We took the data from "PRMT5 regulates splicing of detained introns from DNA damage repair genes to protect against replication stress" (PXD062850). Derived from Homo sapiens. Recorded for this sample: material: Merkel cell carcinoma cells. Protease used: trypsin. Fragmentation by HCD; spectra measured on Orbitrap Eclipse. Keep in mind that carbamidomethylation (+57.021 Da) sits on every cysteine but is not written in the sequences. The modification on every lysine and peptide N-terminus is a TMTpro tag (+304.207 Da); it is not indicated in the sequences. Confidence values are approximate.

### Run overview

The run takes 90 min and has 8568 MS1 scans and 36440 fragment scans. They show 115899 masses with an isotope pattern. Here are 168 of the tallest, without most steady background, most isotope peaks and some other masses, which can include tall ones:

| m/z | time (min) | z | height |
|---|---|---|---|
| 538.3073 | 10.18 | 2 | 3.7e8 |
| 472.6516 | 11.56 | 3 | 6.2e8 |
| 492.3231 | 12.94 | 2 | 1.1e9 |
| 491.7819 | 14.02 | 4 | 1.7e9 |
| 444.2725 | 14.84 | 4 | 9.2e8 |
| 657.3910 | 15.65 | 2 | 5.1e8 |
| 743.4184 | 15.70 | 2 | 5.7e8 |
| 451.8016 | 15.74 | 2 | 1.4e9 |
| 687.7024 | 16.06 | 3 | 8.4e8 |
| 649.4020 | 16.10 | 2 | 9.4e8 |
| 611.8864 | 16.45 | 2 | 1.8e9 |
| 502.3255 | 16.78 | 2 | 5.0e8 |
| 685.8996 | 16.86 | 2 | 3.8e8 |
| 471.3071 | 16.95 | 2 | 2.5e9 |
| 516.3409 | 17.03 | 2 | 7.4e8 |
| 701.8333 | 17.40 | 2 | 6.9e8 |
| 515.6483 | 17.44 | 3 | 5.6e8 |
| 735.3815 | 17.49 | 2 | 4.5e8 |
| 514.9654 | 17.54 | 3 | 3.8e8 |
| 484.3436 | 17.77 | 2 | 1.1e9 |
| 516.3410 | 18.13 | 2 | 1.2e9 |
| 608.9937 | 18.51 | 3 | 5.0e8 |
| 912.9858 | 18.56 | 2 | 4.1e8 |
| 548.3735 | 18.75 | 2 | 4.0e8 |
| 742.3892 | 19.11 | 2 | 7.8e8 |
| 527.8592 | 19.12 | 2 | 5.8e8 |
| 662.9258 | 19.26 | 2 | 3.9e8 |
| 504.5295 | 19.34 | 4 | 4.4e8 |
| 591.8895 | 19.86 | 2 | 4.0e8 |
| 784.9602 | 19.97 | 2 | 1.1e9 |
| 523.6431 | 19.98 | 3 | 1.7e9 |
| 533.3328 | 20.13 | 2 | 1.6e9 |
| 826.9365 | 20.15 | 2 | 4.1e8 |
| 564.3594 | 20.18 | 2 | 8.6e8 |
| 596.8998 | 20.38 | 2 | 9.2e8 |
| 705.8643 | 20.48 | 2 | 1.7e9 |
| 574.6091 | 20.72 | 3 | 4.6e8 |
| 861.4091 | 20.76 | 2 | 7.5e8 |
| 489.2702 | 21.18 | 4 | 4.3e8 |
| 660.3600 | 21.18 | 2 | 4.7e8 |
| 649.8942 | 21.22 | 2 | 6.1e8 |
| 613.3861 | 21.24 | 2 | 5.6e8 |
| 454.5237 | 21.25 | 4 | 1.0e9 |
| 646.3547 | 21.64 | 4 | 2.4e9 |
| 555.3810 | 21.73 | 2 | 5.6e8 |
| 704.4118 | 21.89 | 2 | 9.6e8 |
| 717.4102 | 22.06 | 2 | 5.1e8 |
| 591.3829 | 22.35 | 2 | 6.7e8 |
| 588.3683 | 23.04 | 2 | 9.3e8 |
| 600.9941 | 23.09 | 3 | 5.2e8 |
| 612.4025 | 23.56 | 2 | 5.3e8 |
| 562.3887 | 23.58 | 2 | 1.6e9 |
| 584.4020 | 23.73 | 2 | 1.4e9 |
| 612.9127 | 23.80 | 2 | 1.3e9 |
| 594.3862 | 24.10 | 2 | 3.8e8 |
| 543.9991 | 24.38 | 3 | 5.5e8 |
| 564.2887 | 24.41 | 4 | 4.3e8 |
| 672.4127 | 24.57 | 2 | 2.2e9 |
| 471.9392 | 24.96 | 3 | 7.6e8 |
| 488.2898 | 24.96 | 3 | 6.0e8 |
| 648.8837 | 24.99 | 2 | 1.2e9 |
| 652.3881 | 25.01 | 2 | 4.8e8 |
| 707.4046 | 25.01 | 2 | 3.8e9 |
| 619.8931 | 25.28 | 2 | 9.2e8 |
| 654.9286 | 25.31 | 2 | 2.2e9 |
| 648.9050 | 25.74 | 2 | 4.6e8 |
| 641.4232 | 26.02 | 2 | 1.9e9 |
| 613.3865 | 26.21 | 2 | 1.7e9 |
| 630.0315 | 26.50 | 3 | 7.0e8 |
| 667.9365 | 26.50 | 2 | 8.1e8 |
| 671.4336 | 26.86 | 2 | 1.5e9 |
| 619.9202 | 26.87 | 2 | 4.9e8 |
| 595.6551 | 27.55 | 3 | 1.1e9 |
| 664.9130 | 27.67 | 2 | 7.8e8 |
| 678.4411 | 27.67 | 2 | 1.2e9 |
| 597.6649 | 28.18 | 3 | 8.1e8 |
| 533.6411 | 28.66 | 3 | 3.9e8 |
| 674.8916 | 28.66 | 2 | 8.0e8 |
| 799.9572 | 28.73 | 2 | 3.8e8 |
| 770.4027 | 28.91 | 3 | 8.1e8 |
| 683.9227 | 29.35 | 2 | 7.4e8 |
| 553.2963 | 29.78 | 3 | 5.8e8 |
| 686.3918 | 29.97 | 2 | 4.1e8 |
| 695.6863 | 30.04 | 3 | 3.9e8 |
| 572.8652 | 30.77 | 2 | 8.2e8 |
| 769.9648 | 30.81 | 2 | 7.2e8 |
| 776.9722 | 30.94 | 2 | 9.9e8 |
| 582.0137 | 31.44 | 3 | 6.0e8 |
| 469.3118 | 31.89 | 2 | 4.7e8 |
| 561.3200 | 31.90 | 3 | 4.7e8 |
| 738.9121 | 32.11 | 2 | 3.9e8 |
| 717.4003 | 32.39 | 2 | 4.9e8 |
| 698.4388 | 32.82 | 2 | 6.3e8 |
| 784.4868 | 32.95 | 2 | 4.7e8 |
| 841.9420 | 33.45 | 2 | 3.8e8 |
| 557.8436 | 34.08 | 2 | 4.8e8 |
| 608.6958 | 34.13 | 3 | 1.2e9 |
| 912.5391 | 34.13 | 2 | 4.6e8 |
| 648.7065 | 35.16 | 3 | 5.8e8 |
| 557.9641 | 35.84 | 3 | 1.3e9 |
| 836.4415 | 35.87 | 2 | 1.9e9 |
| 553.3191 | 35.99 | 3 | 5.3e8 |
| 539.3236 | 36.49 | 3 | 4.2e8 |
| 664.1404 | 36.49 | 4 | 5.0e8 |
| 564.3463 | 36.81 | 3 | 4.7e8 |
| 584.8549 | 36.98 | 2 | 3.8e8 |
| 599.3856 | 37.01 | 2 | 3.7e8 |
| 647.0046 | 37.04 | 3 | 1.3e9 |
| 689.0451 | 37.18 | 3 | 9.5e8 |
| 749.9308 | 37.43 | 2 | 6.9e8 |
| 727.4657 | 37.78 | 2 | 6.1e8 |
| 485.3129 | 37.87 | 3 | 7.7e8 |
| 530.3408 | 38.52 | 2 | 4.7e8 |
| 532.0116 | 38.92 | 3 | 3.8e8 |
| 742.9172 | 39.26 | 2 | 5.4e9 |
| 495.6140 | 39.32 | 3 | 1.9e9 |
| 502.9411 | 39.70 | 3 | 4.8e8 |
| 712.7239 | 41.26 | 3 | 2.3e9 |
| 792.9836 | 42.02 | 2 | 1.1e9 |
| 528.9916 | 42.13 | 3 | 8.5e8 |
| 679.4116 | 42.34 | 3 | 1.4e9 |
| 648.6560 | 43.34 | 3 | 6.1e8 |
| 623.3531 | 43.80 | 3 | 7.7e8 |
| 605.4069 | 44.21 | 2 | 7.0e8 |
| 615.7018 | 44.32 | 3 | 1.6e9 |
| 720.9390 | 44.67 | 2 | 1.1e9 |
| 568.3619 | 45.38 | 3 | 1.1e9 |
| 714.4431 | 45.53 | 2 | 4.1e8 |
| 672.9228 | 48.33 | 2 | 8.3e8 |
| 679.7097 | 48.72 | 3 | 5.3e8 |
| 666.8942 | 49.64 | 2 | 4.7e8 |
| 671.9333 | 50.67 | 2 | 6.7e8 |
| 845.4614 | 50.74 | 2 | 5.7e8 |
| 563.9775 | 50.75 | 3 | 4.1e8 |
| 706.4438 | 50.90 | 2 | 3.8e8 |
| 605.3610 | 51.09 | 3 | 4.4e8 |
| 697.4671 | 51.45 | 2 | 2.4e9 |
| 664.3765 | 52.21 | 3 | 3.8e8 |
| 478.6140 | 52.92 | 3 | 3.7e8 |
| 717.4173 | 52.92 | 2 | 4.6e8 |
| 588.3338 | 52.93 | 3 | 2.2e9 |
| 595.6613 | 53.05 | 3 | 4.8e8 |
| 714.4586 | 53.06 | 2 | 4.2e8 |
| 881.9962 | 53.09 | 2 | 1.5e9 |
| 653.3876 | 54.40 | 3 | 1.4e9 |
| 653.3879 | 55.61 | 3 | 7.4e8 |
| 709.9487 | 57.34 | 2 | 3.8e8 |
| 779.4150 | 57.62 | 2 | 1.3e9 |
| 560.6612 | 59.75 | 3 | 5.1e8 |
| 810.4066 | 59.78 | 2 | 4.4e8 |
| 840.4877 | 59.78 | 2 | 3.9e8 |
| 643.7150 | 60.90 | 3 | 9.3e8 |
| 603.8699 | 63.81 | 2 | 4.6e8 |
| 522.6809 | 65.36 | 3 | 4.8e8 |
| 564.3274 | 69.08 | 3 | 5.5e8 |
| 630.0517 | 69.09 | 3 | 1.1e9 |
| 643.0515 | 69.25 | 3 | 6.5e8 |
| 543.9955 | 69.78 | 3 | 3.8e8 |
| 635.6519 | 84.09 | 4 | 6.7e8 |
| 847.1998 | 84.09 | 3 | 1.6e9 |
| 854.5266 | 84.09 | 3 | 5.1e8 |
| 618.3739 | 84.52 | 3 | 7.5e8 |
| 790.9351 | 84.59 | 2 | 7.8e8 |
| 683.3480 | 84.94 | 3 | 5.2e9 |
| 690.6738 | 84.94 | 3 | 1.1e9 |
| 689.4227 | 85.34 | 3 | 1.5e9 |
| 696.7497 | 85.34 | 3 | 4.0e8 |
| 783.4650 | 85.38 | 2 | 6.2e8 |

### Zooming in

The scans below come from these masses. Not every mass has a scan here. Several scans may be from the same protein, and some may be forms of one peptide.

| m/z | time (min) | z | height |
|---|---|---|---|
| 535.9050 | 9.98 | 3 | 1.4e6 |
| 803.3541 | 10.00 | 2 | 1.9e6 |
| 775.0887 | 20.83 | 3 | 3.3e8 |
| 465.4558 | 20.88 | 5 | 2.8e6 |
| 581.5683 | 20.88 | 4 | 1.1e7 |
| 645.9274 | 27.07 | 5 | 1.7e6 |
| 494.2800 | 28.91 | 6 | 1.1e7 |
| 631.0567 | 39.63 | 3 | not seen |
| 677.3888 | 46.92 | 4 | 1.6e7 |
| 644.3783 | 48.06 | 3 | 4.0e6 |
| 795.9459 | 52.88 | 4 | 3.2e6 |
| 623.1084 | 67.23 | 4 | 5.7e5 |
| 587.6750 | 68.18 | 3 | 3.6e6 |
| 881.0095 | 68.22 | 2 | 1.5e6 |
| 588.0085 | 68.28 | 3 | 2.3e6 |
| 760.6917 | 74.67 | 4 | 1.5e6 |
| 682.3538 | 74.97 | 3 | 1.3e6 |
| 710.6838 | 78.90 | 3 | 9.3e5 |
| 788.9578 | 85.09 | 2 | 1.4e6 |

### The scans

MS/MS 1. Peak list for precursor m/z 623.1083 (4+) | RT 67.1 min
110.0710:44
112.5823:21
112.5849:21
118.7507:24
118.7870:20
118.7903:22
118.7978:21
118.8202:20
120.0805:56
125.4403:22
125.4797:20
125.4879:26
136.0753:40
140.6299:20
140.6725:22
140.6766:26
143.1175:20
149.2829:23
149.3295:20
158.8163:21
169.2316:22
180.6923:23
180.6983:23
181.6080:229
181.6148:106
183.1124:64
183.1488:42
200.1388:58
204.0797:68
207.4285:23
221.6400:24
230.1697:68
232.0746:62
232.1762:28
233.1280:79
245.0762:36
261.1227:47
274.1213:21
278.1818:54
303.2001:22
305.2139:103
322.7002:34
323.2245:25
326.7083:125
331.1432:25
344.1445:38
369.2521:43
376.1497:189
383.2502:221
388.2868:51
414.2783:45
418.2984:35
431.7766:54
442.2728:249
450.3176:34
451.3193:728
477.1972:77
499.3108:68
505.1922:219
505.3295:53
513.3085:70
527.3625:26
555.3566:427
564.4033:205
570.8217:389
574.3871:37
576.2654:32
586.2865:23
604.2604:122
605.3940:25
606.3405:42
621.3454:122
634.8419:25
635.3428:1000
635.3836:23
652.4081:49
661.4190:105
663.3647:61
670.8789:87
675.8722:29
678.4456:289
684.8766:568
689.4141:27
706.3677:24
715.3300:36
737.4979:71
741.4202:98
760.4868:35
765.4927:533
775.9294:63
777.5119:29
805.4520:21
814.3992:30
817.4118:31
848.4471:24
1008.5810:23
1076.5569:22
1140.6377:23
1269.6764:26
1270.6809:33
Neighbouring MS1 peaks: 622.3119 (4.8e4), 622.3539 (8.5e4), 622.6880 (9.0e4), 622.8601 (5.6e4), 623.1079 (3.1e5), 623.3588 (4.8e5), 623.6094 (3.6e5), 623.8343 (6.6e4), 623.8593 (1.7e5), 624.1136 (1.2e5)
Peptide call: HLPLPYDEVICAVNLK [high]
From: Polyphosphoinositide phosphatase (FIG4, Q92562)
Fragment assignments:
110.0710 → imm(H)
136.0753 → imm(Y)
204.0797 → int. CA-CO
221.6400 → b1 2+
232.0746 → int. CA
233.1280 → int. PY-CO
245.0762 → int. DE
261.1227 → int. PY
274.1213 → int. IC
278.1818 → b2 2+
305.2139 → cleaved tag
326.7083 → b3 2+
331.1432 → int. CAV
344.1445 → int. DEV
376.1497 → int. PYD
383.2502 → b4 2+
414.2783 → a1
431.7766 → b5 2+
442.2728 → b1
451.3193 → y1
505.1922 → int. PYDE
513.3085 → b6 2+
527.3625 → a2
555.3566 → b2
564.4033 → y2
570.8217 → b7 2+
586.2865 → int. PLPYD
604.2604 → int. PYDEV
635.3428 → b8 2+
652.4081 → b3
661.4190 → y3-NH3
675.8722 → b9-H2O 2+
678.4456 → y3
684.8766 → b9 2+
715.3300 → int. PLPYDE
737.4979 → a4
741.4202 → b10 2+
760.4868 → y4-NH3
765.4927 → b4
777.5119 → y4
1008.5810 → y6
1140.6377 → b7
1269.6764 → b8
1270.6809 → b8 isotope

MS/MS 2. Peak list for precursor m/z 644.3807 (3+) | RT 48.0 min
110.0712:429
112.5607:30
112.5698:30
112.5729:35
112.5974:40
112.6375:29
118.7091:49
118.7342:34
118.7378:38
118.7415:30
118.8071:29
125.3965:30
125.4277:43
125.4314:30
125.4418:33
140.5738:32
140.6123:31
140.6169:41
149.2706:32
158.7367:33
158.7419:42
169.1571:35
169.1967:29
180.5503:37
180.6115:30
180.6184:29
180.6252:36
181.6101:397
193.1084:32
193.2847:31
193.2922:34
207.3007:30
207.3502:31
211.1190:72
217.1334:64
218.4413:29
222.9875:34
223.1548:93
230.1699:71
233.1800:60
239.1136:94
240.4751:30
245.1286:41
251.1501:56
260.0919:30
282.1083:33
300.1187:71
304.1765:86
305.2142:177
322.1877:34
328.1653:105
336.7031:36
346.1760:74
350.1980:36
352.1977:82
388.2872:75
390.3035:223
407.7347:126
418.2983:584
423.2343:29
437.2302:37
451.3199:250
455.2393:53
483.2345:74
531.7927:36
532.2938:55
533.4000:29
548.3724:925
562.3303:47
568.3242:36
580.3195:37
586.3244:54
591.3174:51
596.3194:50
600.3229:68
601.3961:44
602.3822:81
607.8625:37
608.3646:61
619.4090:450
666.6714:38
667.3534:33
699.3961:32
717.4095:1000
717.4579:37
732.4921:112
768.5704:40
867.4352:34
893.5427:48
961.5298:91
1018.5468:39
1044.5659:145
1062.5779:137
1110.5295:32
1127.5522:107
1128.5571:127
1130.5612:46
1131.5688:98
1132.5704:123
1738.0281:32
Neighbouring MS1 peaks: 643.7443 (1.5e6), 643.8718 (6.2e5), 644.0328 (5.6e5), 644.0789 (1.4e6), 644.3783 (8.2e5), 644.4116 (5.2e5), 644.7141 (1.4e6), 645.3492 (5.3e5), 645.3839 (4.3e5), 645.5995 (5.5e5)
Peptide call: LPSDPFTHLAPK [high]
From: Endoribonuclease Dicer (DICER1, Q9UPY3)
Fragment assignments:
110.0712 → imm(H)
211.1190 → int. TH-CO
217.1334 → int. PF-CO
223.1548 → int. HL-CO
239.1136 → int. TH
245.1286 → int. PF
251.1501 → int. HL
282.1083 → int. PSD-H2O
300.1187 → int. PSD
305.2142 → cleaved tag
322.1877 → int. HLA
328.1653 → int. PFT-H2O
346.1760 → int. PFT
352.1977 → int. THL
390.3035 → a1
418.2983 → b1
423.2343 → int. THLA
451.3199 → y1
483.2345 → int. PFTH
548.3724 → y2
591.3174 → b8-H2O 2+
596.3194 → int. PFTHL
600.3229 → b8 2+
601.3961 → y3-H2O
602.3822 → b3
607.8625 → y8 2+
619.4090 → y3
667.3534 → int. PFTHLA
699.3961 → b4-H2O
717.4095 → b4
732.4921 → y4
961.5298 → b6
1044.5659 → b7-H2O
1062.5779 → b7

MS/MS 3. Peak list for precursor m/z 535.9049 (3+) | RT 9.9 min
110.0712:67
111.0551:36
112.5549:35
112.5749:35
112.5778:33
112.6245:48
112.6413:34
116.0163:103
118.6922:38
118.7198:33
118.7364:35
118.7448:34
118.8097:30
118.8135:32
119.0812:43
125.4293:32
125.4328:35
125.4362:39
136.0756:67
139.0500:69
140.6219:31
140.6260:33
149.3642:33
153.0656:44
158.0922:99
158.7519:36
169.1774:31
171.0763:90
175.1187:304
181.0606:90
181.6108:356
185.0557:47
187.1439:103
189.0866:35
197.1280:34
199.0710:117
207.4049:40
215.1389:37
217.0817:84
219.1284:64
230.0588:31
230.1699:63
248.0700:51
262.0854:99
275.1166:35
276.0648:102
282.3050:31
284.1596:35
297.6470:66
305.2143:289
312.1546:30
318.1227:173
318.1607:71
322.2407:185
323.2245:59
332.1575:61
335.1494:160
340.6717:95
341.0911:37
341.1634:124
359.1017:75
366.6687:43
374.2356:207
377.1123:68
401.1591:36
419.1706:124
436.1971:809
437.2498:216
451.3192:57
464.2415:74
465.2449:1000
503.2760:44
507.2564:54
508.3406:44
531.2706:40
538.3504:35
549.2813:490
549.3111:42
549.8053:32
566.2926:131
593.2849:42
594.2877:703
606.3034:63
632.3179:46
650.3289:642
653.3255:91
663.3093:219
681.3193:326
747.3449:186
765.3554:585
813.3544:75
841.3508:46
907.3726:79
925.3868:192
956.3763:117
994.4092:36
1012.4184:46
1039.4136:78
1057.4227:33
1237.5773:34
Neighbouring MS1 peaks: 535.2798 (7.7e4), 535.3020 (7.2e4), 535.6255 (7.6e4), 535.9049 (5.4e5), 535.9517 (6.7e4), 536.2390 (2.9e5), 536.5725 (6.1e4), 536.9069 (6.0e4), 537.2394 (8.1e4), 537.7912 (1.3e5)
Peptide call: CESCDTLTCR [high]
From: Transcription intermediary factor 1-beta (TRIM28, Q13263)
Fragment assignments:
158.0922 → y1-NH3
175.1187 → y1
187.1439 → int. TL-CO
189.0866 → int. ES-CO
197.1280 → int. TL-H2O
199.0710 → int. ES-H2O
215.1389 → int. TL
217.0817 → int. ES
230.0588 → int. SC-H2O
248.0700 → int. SC
262.0854 → int. TC
276.0648 → int. CD
305.2143 → cleaved tag
318.1227 → y2-NH3
335.1494 → y2
359.1017 → int. ESC-H2O
377.1123 → int. ESC
419.1706 → y3-NH3
436.1971 → y3
437.2498 → a1
465.2449 → b1
531.2706 → y4-H2O
549.2813 → y4
566.2926 → a2
594.2877 → b2
632.3179 → y5-H2O
650.3289 → y5
653.3255 → a3
663.3093 → b3-H2O
681.3193 → b3
747.3449 → y6-H2O
765.3554 → y6
813.3544 → a4
841.3508 → b4
907.3726 → y7-H2O
925.3868 → y7
956.3763 → b5
994.4092 → y8-H2O
1012.4184 → y8
1039.4136 → b6-H2O
1057.4227 → b6

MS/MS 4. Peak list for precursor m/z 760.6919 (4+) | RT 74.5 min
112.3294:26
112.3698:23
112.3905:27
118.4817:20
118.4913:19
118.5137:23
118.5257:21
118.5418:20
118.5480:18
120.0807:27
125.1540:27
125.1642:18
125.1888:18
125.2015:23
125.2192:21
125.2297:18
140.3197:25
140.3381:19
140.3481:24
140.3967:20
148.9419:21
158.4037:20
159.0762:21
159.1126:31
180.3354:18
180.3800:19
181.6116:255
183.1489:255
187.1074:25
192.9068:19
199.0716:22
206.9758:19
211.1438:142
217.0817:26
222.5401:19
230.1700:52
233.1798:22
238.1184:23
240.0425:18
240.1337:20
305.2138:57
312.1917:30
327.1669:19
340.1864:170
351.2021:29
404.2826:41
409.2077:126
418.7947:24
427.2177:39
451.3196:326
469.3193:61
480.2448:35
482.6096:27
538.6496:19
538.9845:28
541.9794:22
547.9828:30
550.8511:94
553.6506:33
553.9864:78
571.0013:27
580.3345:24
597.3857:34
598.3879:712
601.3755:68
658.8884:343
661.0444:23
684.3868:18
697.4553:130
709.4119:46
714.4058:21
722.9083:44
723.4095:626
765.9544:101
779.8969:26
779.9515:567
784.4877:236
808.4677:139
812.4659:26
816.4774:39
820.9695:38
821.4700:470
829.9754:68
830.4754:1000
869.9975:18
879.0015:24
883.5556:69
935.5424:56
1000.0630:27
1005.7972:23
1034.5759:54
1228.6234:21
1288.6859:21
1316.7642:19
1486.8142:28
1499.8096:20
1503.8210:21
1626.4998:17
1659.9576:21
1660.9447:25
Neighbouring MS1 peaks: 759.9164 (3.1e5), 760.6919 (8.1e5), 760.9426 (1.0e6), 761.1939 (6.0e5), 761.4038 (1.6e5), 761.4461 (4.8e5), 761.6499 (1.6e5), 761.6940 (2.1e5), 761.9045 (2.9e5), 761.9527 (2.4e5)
Peptide call: VKTYTDELTPIESAVSVFK [high]
From: NADH dehydrogenase [ubiquinone] iron-sulfur protein 3, mitochondrial (NDUFS3, O75489)
Fragment assignments:
120.0807 → imm(F)
159.0762 → int. SA
159.1126 → int. VS-CO
183.1489 → int. PI-CO
187.1074 → int. VS
199.0716 → int. TD-H2O
211.1438 → int. PI
217.0817 → int. TD
305.2138 → cleaved tag
312.1917 → int. LTP
340.1864 → int. PIE
404.2826 → b1
418.7947 → b2 2+
427.2177 → int. PIES
451.3196 → y1
469.3193 → b3 2+
550.8511 → b4 2+
598.3879 → y2
601.3755 → b5 2+
658.8884 → b6 2+
697.4553 → y3
714.4058 → b7-H2O 2+
723.4095 → b7 2+
779.9515 → b8 2+
784.4877 → y4
821.4700 → b9-H2O 2+
830.4754 → b9 2+
869.9975 → b10-H2O 2+
879.0015 → b10 2+
883.5556 → y5
935.5424 → b11 2+
1000.0630 → b12 2+
1034.5759 → b13-H2O 2+
1316.7642 → b6
1659.9576 → b9

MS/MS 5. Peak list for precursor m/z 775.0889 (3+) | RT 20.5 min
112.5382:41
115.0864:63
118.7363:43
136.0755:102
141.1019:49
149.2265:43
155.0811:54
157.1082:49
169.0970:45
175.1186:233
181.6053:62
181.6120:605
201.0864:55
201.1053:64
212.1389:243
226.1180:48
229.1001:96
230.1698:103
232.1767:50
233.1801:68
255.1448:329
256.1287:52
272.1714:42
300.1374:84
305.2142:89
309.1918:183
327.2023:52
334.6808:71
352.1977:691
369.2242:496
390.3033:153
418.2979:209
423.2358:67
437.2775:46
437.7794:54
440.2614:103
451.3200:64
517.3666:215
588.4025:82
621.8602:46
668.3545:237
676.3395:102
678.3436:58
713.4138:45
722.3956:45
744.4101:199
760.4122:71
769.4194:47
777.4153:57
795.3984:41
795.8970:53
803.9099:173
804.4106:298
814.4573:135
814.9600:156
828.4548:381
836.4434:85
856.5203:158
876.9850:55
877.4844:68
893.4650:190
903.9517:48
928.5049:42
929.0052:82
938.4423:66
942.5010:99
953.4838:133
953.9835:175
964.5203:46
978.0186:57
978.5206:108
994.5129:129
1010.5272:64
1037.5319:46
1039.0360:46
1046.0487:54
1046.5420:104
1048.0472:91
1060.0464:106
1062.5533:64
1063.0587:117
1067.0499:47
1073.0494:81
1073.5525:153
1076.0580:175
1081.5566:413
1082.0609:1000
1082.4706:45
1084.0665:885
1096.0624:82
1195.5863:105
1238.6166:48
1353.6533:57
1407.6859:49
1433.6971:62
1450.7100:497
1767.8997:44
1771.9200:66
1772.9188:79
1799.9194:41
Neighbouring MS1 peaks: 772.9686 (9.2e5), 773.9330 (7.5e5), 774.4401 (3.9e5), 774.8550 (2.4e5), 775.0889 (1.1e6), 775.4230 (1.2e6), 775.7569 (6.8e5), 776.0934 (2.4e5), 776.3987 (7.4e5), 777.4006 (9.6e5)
Peptide call: IVAERPGTNSTGPAPMAPPR [high]
From: Transcription intermediary factor 1-beta (TRIM28, Q13263)
Fragment assignments:
141.1019 → int. PA-CO
155.0811 → int. PG
157.1082 → y1-H2O
169.0970 → int. PA
175.1186 → y1
201.0864 → int. AE
201.1053 → int. PM-CO
226.1180 → int. GPA
229.1001 → int. PM
255.1448 → y2-NH3
256.1287 → int. PGT
272.1714 → y2
300.1374 → int. APM
305.2142 → cleaved tag
334.6808 → y6 2+
352.1977 → y3-NH3
369.2242 → y3
390.3033 → a1
418.2979 → b1
423.2358 → y4-NH3
437.2775 → b5 2+
440.2614 → y4
517.3666 → b2
588.4025 → b3
621.8602 → b9 2+
668.3545 → y6
744.4101 → b12 2+
769.4194 → precursor-NH3 3+
795.3984 → y16-NH3 2+
795.8970 → y16-NH3 2+ isotope
803.9099 → y16 2+
804.4106 → y16 2+ isotope
828.4548 → b14 2+
836.4434 → y8
856.5203 → b5-NH3
876.9850 → b15 2+
877.4844 → b15 2+ isotope
893.4650 → y9
903.9517 → y18 2+
942.5010 → b16 2+
953.4838 → y19 2+
953.9835 → y19 2+ isotope
978.0186 → b17 2+
978.5206 → b17 2+ isotope
994.5129 → y10
1195.5863 → y12
1353.6533 → y14
1450.7100 → y15

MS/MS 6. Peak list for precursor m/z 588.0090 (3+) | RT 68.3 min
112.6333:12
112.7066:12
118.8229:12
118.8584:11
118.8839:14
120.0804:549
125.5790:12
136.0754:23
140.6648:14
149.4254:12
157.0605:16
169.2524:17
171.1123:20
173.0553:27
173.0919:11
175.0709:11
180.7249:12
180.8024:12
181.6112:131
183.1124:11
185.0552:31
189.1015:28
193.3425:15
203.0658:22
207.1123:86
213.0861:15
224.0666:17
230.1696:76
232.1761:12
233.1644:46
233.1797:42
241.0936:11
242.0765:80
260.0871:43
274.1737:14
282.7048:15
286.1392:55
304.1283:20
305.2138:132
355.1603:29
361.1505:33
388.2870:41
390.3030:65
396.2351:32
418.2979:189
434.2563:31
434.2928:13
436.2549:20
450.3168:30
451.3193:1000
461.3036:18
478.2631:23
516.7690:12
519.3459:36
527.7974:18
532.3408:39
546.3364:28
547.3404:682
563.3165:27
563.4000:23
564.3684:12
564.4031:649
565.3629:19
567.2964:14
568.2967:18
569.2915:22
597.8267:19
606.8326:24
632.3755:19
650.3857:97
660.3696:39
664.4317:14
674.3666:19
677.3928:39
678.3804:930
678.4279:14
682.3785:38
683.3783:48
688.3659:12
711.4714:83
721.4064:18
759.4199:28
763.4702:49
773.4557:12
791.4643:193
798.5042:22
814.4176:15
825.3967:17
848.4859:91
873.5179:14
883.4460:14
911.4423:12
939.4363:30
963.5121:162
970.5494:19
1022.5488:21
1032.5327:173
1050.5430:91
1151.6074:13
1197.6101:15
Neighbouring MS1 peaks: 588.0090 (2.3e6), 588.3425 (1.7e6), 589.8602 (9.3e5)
Peptide call: LEMLGDSFLK with an M+1 precursor [high]
From: Endoribonuclease Dicer (DICER1, Q9UPY3)
Fragment assignments:
120.0804 → imm(F)
171.1123 → int. LG
173.0553 → int. GD
175.0709 → int. DS-CO
185.0552 → int. DS-H2O
203.0658 → int. DS
242.0765 → int. GDS-H2O
260.0871 → int. GDS
282.7048 → y2 2+
286.1392 → int. LGD
305.2138 → cleaved tag
390.3030 → a1
418.2979 → b1
434.2928 → y1-NH3
451.3193 → y1
519.3459 → a2
547.3404 → b2
564.4031 → y2
650.3857 → a3
660.3696 → b3-H2O
678.3804 → b3
711.4714 → y3
763.4702 → a4
773.4557 → b4-H2O
791.4643 → b4
798.5042 → y4
848.4859 → b5
963.5121 → b6
970.5494 → y6
1022.5488 → a7
1032.5327 → b7-H2O
1050.5430 → b7
1197.6101 → b8

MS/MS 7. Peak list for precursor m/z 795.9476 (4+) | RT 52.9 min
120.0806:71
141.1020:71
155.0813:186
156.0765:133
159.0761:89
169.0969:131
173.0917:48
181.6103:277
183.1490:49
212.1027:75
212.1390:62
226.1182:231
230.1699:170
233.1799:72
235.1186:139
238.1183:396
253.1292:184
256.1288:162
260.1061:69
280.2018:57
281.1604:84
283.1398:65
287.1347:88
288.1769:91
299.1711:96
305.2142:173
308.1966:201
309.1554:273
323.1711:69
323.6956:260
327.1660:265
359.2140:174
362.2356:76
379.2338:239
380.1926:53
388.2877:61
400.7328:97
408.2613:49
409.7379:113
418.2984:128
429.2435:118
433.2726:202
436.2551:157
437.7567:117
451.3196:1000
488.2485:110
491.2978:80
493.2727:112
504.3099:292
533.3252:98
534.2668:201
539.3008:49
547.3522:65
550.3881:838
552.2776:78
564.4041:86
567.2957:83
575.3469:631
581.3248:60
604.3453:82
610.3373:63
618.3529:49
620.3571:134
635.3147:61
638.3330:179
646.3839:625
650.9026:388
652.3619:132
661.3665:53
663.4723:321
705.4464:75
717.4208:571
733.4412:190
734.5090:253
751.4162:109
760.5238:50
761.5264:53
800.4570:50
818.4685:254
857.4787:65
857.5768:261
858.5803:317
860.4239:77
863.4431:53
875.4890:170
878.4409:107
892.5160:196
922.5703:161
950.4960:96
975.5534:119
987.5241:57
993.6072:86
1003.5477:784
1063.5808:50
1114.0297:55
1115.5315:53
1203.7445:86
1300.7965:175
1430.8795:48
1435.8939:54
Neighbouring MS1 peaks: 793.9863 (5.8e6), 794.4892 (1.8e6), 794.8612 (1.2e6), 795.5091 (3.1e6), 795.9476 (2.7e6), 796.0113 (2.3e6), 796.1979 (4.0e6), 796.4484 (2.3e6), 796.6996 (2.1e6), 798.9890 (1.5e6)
Peptide call: GAAAAATGQPGTAPAGTPGAPPLAGMAIVK [high]
From: Transcription intermediary factor 1-beta (TRIM28, Q13263)
Fragment assignments:
141.1020 → int. AP-CO
155.0813 → int. PG
159.0761 → int. TG
169.0969 → int. AP
173.0917 → int. AT
226.1182 → int. QP
238.1183 → int. PGT-H2O
256.1288 → int. PGT
260.1061 → int. AGM
283.1398 → int. GQP
287.1347 → int. TGQ
305.2142 → cleaved tag
308.1966 → int. PPL
323.1711 → int. PGAP
327.1660 → int. PGTA
362.2356 → b1
379.2338 → int. APPL
433.2726 → b2
436.2551 → int. PPLAG
451.3196 → y1
504.3099 → b3
547.3522 → a4
550.3881 → y2
567.2957 → int. PPLAGM
575.3469 → b4
646.3839 → b5
650.9026 → y10 2+
663.4723 → y3
717.4208 → b6
734.5090 → y4
800.4570 → b7-H2O
818.4685 → b7
857.4787 → b8-H2O
875.4890 → b8
922.5703 → y6
975.5534 → a9
993.6072 → y7
1003.5477 → b9
1203.7445 → y9
1300.7965 → y10

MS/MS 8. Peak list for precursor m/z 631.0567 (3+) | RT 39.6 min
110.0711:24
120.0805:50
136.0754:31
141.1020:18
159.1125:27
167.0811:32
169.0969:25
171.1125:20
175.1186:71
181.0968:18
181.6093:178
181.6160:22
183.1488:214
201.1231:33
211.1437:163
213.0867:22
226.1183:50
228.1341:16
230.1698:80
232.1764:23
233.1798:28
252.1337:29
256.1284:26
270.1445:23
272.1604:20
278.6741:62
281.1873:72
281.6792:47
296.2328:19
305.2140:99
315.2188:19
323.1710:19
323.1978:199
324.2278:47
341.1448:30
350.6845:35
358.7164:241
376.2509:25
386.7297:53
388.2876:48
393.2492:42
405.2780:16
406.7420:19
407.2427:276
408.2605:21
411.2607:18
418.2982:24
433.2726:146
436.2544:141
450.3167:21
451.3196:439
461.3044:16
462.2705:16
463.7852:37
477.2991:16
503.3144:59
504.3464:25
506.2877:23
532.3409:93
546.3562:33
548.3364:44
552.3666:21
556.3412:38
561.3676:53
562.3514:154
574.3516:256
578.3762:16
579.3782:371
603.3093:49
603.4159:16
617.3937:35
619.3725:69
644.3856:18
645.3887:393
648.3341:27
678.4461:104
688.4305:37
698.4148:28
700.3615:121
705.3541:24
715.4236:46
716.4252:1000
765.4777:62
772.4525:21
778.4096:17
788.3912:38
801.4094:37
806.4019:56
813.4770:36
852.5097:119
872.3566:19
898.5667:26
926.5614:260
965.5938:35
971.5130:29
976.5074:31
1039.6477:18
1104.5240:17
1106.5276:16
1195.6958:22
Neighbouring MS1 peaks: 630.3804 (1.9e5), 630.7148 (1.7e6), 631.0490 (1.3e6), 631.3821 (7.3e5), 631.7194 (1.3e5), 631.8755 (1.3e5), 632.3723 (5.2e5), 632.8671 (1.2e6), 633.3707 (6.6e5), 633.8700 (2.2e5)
Peptide call: PTAAAPIISSVQK [high]
From: Polyphosphoinositide phosphatase (FIG4, Q92562)
Fragment assignments:
141.1020 → int. AP-CO
169.0969 → int. AP
183.1488 → int. PI-CO
201.1231 → int. IS
211.1437 → int. PI
228.1341 → int. VQ
281.6792 → y2-NH3 2+
305.2140 → cleaved tag
324.2278 → int. PII
411.2607 → int. PIIS
451.3196 → y1
503.3144 → b2
546.3562 → a3
556.3412 → b3-H2O
561.3676 → y2-H2O
562.3514 → y2-NH3
574.3516 → b3
579.3782 → y2
617.3937 → a4
645.3887 → b4
678.4461 → y3
688.4305 → a5
698.4148 → b5-H2O
716.4252 → b5
765.4777 → y4
813.4770 → b6
852.5097 → y5
898.5667 → a7
926.5614 → b7
965.5938 → y6
1039.6477 → b8
1195.6958 → b10-H2O

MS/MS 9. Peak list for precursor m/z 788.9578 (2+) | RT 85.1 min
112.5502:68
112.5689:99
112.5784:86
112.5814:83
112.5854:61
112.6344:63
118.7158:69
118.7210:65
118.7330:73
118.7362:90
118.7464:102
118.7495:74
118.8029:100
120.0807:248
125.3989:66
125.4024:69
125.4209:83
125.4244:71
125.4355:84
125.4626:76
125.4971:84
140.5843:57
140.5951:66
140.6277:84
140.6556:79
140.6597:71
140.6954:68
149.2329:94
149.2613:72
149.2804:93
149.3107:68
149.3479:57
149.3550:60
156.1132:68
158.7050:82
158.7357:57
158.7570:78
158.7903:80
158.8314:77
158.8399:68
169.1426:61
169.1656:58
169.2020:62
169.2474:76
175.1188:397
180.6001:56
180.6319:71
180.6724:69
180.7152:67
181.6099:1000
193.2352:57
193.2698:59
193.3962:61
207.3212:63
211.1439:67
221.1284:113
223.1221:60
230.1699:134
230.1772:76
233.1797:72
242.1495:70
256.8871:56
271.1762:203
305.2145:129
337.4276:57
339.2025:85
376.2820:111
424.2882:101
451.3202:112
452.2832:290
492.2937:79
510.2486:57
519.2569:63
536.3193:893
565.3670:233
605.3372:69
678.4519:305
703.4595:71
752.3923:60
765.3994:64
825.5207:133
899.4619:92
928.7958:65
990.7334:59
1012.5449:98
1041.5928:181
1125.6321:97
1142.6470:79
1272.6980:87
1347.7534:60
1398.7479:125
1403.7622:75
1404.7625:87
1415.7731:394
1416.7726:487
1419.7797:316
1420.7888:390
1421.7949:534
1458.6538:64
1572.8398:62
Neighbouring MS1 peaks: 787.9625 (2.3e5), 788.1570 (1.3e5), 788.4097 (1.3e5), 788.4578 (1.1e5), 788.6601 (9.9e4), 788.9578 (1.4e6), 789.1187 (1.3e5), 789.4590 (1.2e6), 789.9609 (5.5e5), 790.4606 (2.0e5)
Peptide call: FLLFTDTFLR [high]
From: Endoribonuclease Dicer (DICER1, Q9UPY3)
Fragment assignments:
120.0807 → imm(F)
175.1188 → y1
271.1762 → y2-NH3
305.2145 → cleaved tag
424.2882 → a1
452.2832 → b1
536.3193 → y4
565.3670 → b2
678.4519 → b3
752.3923 → y6
825.5207 → b4
899.4619 → y7
1012.5449 → y8
1041.5928 → b6
1125.6321 → y9
1142.6470 → b7

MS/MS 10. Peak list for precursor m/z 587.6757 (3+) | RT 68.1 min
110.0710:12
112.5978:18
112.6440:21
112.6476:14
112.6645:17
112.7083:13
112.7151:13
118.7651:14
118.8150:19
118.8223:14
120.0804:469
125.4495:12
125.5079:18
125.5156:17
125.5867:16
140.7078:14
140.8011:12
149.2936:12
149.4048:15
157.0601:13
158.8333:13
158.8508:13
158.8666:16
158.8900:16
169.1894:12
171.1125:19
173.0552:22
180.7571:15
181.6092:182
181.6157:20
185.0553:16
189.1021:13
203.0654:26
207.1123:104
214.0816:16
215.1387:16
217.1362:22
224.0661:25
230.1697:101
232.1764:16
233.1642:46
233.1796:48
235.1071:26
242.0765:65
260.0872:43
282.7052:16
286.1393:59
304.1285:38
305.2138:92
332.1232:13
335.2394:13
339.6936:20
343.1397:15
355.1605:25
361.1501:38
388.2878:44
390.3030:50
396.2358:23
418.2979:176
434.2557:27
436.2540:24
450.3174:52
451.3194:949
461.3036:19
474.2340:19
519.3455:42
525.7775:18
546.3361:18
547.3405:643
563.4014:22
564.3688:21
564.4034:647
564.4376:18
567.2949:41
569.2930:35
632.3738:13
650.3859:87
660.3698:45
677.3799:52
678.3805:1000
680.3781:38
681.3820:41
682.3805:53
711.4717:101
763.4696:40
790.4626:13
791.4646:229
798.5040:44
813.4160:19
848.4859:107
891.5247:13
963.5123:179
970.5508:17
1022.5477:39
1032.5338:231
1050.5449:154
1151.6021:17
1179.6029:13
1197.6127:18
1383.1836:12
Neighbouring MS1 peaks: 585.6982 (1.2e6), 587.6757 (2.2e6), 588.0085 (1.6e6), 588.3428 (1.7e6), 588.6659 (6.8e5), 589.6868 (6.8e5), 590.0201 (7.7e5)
Peptide call: LEMLGDSFLK [high]
From: Endoribonuclease Dicer (DICER1, Q9UPY3)
Fragment assignments:
120.0804 → imm(F)
171.1125 → int. LG
173.0552 → int. GD
185.0553 → int. DS-H2O
203.0654 → int. DS
207.1123 → int. SF-CO
235.1071 → int. SF
242.0765 → int. GDS-H2O
260.0872 → int. GDS
282.7052 → y2 2+
286.1393 → int. LGD
305.2138 → cleaved tag
390.3030 → a1
418.2979 → b1
451.3194 → y1
519.3455 → a2
547.3405 → b2
564.4034 → y2
650.3859 → a3
660.3698 → b3-H2O
678.3805 → b3
711.4717 → y3
763.4696 → a4
791.4646 → b4
798.5040 → y4
848.4859 → b5
963.5123 → b6
970.5508 → y6
1022.5477 → a7
1032.5338 → b7-H2O
1050.5449 → b7
1179.6029 → b8-H2O
1197.6127 → b8

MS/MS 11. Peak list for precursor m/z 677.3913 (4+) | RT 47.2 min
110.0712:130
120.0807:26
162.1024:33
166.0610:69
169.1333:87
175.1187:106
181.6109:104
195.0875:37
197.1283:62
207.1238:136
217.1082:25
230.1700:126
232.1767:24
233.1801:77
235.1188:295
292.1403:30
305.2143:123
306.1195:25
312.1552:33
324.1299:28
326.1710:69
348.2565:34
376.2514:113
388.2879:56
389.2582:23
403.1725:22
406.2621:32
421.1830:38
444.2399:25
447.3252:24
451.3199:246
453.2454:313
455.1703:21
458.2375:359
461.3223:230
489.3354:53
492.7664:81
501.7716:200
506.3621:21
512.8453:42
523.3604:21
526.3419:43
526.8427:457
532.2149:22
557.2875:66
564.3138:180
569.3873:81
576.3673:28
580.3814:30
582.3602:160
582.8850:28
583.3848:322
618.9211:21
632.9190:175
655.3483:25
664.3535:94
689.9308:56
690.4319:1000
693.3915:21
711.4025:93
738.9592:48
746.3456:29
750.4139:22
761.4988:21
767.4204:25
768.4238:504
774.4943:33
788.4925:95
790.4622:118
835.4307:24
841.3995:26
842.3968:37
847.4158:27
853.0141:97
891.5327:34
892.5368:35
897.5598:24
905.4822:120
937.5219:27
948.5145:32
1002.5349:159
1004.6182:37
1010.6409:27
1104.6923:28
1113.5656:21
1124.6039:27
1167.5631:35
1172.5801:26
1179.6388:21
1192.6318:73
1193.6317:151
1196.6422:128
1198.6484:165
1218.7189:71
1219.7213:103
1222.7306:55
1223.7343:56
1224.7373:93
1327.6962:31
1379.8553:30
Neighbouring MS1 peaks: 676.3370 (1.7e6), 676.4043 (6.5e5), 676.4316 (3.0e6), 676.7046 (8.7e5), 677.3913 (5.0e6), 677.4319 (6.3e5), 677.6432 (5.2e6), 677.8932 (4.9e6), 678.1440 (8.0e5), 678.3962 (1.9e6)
Peptide call: ALKMIVDPVEPHGEMK [high]
From: Transcription intermediary factor 1-beta (TRIM28, Q13263)
Fragment assignments:
110.0712 → imm(H)
169.1333 → int. PV-CO
195.0875 → int. HG
197.1283 → int. PV
207.1238 → int. PH-CO
235.1188 → int. PH
292.1403 → int. PHG
305.2143 → cleaved tag
306.1195 → int. HGE-H2O
312.1552 → int. VDP
324.1299 → int. HGE
326.1710 → int. PVE
348.2565 → a1
376.2514 → b1
421.1830 → int. EPHG
444.2399 → y5-H2O 2+
451.3199 → y1
453.2454 → y5 2+
455.1703 → int. HGEM
461.3223 → b3 2+
489.3354 → b2
492.7664 → y6-H2O 2+
501.7716 → y6 2+
526.8427 → b4 2+
557.2875 → y7-H2O 2+
582.3602 → y2
583.3848 → b5 2+
632.9190 → b6 2+
655.3483 → y9-H2O 2+
664.3535 → y9 2+
690.4319 → b7 2+
693.3915 → y3-H2O
711.4025 → y3
738.9592 → b8 2+
750.4139 → y4-H2O
768.4238 → y4
788.4925 → b9 2+
853.0141 → b10 2+
892.5368 → b11-H2O 2+
905.4822 → y5
1002.5349 → y6
1113.5656 → y7-H2O
1327.6962 → y9
1379.8553 → b7

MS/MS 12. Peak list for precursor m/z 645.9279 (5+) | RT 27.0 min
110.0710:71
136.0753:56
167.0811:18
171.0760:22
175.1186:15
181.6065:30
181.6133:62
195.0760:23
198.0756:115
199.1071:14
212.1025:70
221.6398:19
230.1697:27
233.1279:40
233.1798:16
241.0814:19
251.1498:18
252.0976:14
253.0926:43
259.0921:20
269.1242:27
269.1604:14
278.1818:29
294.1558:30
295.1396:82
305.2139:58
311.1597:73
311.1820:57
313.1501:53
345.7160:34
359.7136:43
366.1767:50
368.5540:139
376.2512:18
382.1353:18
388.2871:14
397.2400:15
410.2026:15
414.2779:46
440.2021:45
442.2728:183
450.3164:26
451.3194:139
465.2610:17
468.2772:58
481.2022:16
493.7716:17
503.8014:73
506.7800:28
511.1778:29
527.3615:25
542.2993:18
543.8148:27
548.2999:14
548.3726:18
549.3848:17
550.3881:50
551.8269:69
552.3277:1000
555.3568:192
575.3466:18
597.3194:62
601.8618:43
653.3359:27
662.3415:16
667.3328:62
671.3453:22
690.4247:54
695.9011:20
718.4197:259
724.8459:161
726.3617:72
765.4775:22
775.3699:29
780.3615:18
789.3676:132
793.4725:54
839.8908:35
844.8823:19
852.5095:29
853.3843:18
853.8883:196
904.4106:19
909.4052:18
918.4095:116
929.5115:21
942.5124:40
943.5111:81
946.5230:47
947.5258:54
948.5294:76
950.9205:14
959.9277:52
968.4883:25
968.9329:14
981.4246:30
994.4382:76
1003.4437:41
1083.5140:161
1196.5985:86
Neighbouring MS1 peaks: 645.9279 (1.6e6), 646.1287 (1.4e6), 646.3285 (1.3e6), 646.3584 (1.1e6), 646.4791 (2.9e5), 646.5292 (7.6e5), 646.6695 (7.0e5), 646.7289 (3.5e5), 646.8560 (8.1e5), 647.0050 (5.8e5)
Peptide call: YEEELDLHDEEETSVPGRPGSTK [high]
From: Endoribonuclease Dicer (DICER1, Q9UPY3)
Fragment assignments:
110.0710 → imm(H)
136.0753 → imm(Y)
241.0814 → int. EE-H2O
251.1498 → int. LH
253.0926 → int. HD
259.0921 → int. EE
305.2139 → cleaved tag
311.1820 → int. PGR
366.1767 → int. DLH
368.5540 → y8 3+
382.1353 → int. HDE
397.2400 → y5 2+
451.3194 → y1
468.2772 → b1
481.2022 → int. DLHD
503.8014 → y7 2+
511.1778 → int. HDEE
543.8148 → y8-NH3 2+
552.3277 → y8 2+
597.3194 → b2
601.8618 → y9 2+
667.3328 → b8 2+
695.9011 → y11 2+
724.8459 → b9 2+
726.3617 → b3
780.3615 → b10-H2O 2+
789.3676 → b10 2+
793.4725 → y5
844.8823 → b11-H2O 2+
853.8883 → b11 2+
909.4052 → b12-H2O 2+
918.4095 → b12 2+
959.9277 → b13-H2O 2+
968.4883 → b5
968.9329 → b13 2+
1003.4437 → b14-H2O 2+
1083.5140 → b6
1196.5985 → b7

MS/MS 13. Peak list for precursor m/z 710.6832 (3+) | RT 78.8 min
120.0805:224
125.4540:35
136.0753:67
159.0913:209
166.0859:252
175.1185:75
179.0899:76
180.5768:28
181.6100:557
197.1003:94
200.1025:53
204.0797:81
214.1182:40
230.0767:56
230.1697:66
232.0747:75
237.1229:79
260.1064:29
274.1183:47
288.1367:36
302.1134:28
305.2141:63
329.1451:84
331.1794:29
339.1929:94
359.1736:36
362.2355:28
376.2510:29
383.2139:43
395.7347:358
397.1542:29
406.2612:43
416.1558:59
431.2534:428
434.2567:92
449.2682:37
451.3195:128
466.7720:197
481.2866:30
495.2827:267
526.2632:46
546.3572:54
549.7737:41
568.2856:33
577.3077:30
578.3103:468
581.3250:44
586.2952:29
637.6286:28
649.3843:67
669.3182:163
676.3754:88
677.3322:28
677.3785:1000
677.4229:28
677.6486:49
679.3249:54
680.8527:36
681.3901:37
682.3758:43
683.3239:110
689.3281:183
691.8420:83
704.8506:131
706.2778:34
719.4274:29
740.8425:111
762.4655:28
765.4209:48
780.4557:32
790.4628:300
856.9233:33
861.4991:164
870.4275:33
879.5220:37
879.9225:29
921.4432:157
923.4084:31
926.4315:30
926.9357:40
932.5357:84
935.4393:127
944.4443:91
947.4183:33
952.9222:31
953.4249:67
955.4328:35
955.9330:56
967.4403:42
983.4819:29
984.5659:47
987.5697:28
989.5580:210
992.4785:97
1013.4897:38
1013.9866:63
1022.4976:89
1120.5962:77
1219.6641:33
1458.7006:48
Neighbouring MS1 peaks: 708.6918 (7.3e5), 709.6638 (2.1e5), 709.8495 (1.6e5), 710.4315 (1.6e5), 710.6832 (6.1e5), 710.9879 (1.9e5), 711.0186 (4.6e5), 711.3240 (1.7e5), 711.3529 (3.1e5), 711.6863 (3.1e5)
Peptide call: unidentified

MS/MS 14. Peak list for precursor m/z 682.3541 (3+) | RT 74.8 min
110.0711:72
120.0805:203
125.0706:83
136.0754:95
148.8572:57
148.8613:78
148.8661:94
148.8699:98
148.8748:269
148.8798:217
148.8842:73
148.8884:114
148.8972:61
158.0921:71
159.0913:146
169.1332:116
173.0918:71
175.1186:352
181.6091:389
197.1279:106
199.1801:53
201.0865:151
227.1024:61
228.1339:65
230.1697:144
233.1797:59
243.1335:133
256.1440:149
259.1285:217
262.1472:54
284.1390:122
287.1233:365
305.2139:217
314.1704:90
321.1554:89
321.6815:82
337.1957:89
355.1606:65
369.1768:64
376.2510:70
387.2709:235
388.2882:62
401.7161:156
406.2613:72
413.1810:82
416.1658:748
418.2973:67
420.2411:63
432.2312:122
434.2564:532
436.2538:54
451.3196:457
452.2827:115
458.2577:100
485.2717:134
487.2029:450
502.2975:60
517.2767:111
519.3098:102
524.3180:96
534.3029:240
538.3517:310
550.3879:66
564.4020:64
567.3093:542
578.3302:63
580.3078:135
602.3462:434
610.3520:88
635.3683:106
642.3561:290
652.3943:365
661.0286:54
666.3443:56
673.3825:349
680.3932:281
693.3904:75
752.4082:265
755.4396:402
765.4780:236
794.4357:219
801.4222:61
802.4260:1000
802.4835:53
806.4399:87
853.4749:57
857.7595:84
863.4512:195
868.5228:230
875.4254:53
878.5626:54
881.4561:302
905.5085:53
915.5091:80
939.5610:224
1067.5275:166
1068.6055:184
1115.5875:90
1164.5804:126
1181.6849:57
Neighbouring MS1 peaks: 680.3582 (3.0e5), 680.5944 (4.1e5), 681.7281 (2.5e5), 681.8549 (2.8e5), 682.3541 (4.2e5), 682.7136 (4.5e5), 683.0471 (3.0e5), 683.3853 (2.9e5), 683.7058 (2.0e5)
Peptide call: FDLNSPWEAFPVYR [high]
From: NADH dehydrogenase [ubiquinone] iron-sulfur protein 3, mitochondrial (NDUFS3, O75489)
Fragment assignments:
120.0805 → imm(F)
136.0754 → imm(Y)
158.0921 → y1-NH3
159.0913 → imm(W)
175.1186 → y1
305.2139 → cleaved tag
321.1554 → y2-NH3
413.1810 → int. PWE
452.2827 → b1
517.2767 → y4-NH3
534.3029 → y4
567.3093 → b2
652.3943 → a3
680.3932 → b3
752.4082 → y6
794.4357 → b4
863.4512 → b5-H2O
1067.5275 → y8

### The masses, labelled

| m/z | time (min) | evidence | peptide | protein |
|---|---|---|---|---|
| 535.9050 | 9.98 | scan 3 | CESCDTLTCR | TRIM28 |
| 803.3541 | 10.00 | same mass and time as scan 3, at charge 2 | CESCDTLTCR | TRIM28 |
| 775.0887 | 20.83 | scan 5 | IVAERPGTNSTGPAPMAPPR | TRIM28 |
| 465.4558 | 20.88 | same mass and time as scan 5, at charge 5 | IVAERPGTNSTGPAPMAPPR | TRIM28 |
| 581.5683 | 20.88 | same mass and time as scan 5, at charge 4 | IVAERPGTNSTGPAPMAPPR | TRIM28 |
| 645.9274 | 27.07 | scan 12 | YEEELDLHDEEETSVPGRPGSTK | DICER1 |
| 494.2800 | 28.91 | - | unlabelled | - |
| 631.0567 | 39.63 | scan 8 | PTAAAPIISSVQK | FIG4 |
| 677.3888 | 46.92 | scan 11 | ALKMIVDPVEPHGEMK | TRIM28 |
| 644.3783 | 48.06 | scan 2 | LPSDPFTHLAPK | DICER1 |
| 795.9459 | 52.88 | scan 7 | GAAAAATGQPGTAPAGTPGAPPLAGMAIVK | TRIM28 |
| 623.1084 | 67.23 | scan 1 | HLPLPYDEVICAVNLK | FIG4 |
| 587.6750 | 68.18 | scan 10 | LEMLGDSFLK | DICER1 |
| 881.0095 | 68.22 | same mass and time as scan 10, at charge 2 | LEMLGDSFLK | DICER1 |
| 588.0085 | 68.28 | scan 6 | LEMLGDSFLK with an M+1 precursor | DICER1 |
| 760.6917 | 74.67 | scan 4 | VKTYTDELTPIESAVSVFK | NDUFS3 |
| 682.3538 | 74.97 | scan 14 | FDLNSPWEAFPVYR | NDUFS3 |
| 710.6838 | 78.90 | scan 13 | unlabelled | - |
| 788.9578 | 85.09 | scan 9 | FLLFTDTFLR | DICER1 |

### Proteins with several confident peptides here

- Scans 1 and 8: 2 peptides of Polyphosphoinositide phosphatase (FIG4, Q92562). These scans cover residues 2-14 and 642-657 of its 907 residues.
- Scans 2, 6, 9, 10 and 12: 4 peptides of Endoribonuclease Dicer (DICER1, Q9UPY3). These scans cover residues 344-353, 641-652, 722-744 and 1315-1324 of its 1922 residues.
- Scans 3, 5, 7 and 11: 4 peptides of Transcription intermediary factor 1-beta (TRIM28, Q13263). These scans cover residues 221-230, 375-390, 408-427 and 525-554 of its 835 residues.
- Scans 4 and 14: 2 peptides of NADH dehydrogenase [ubiquinone] iron-sulfur protein 3, mitochondrial (NDUFS3, O75489). These scans cover residues 143-161 and 233-246 of its 264 residues.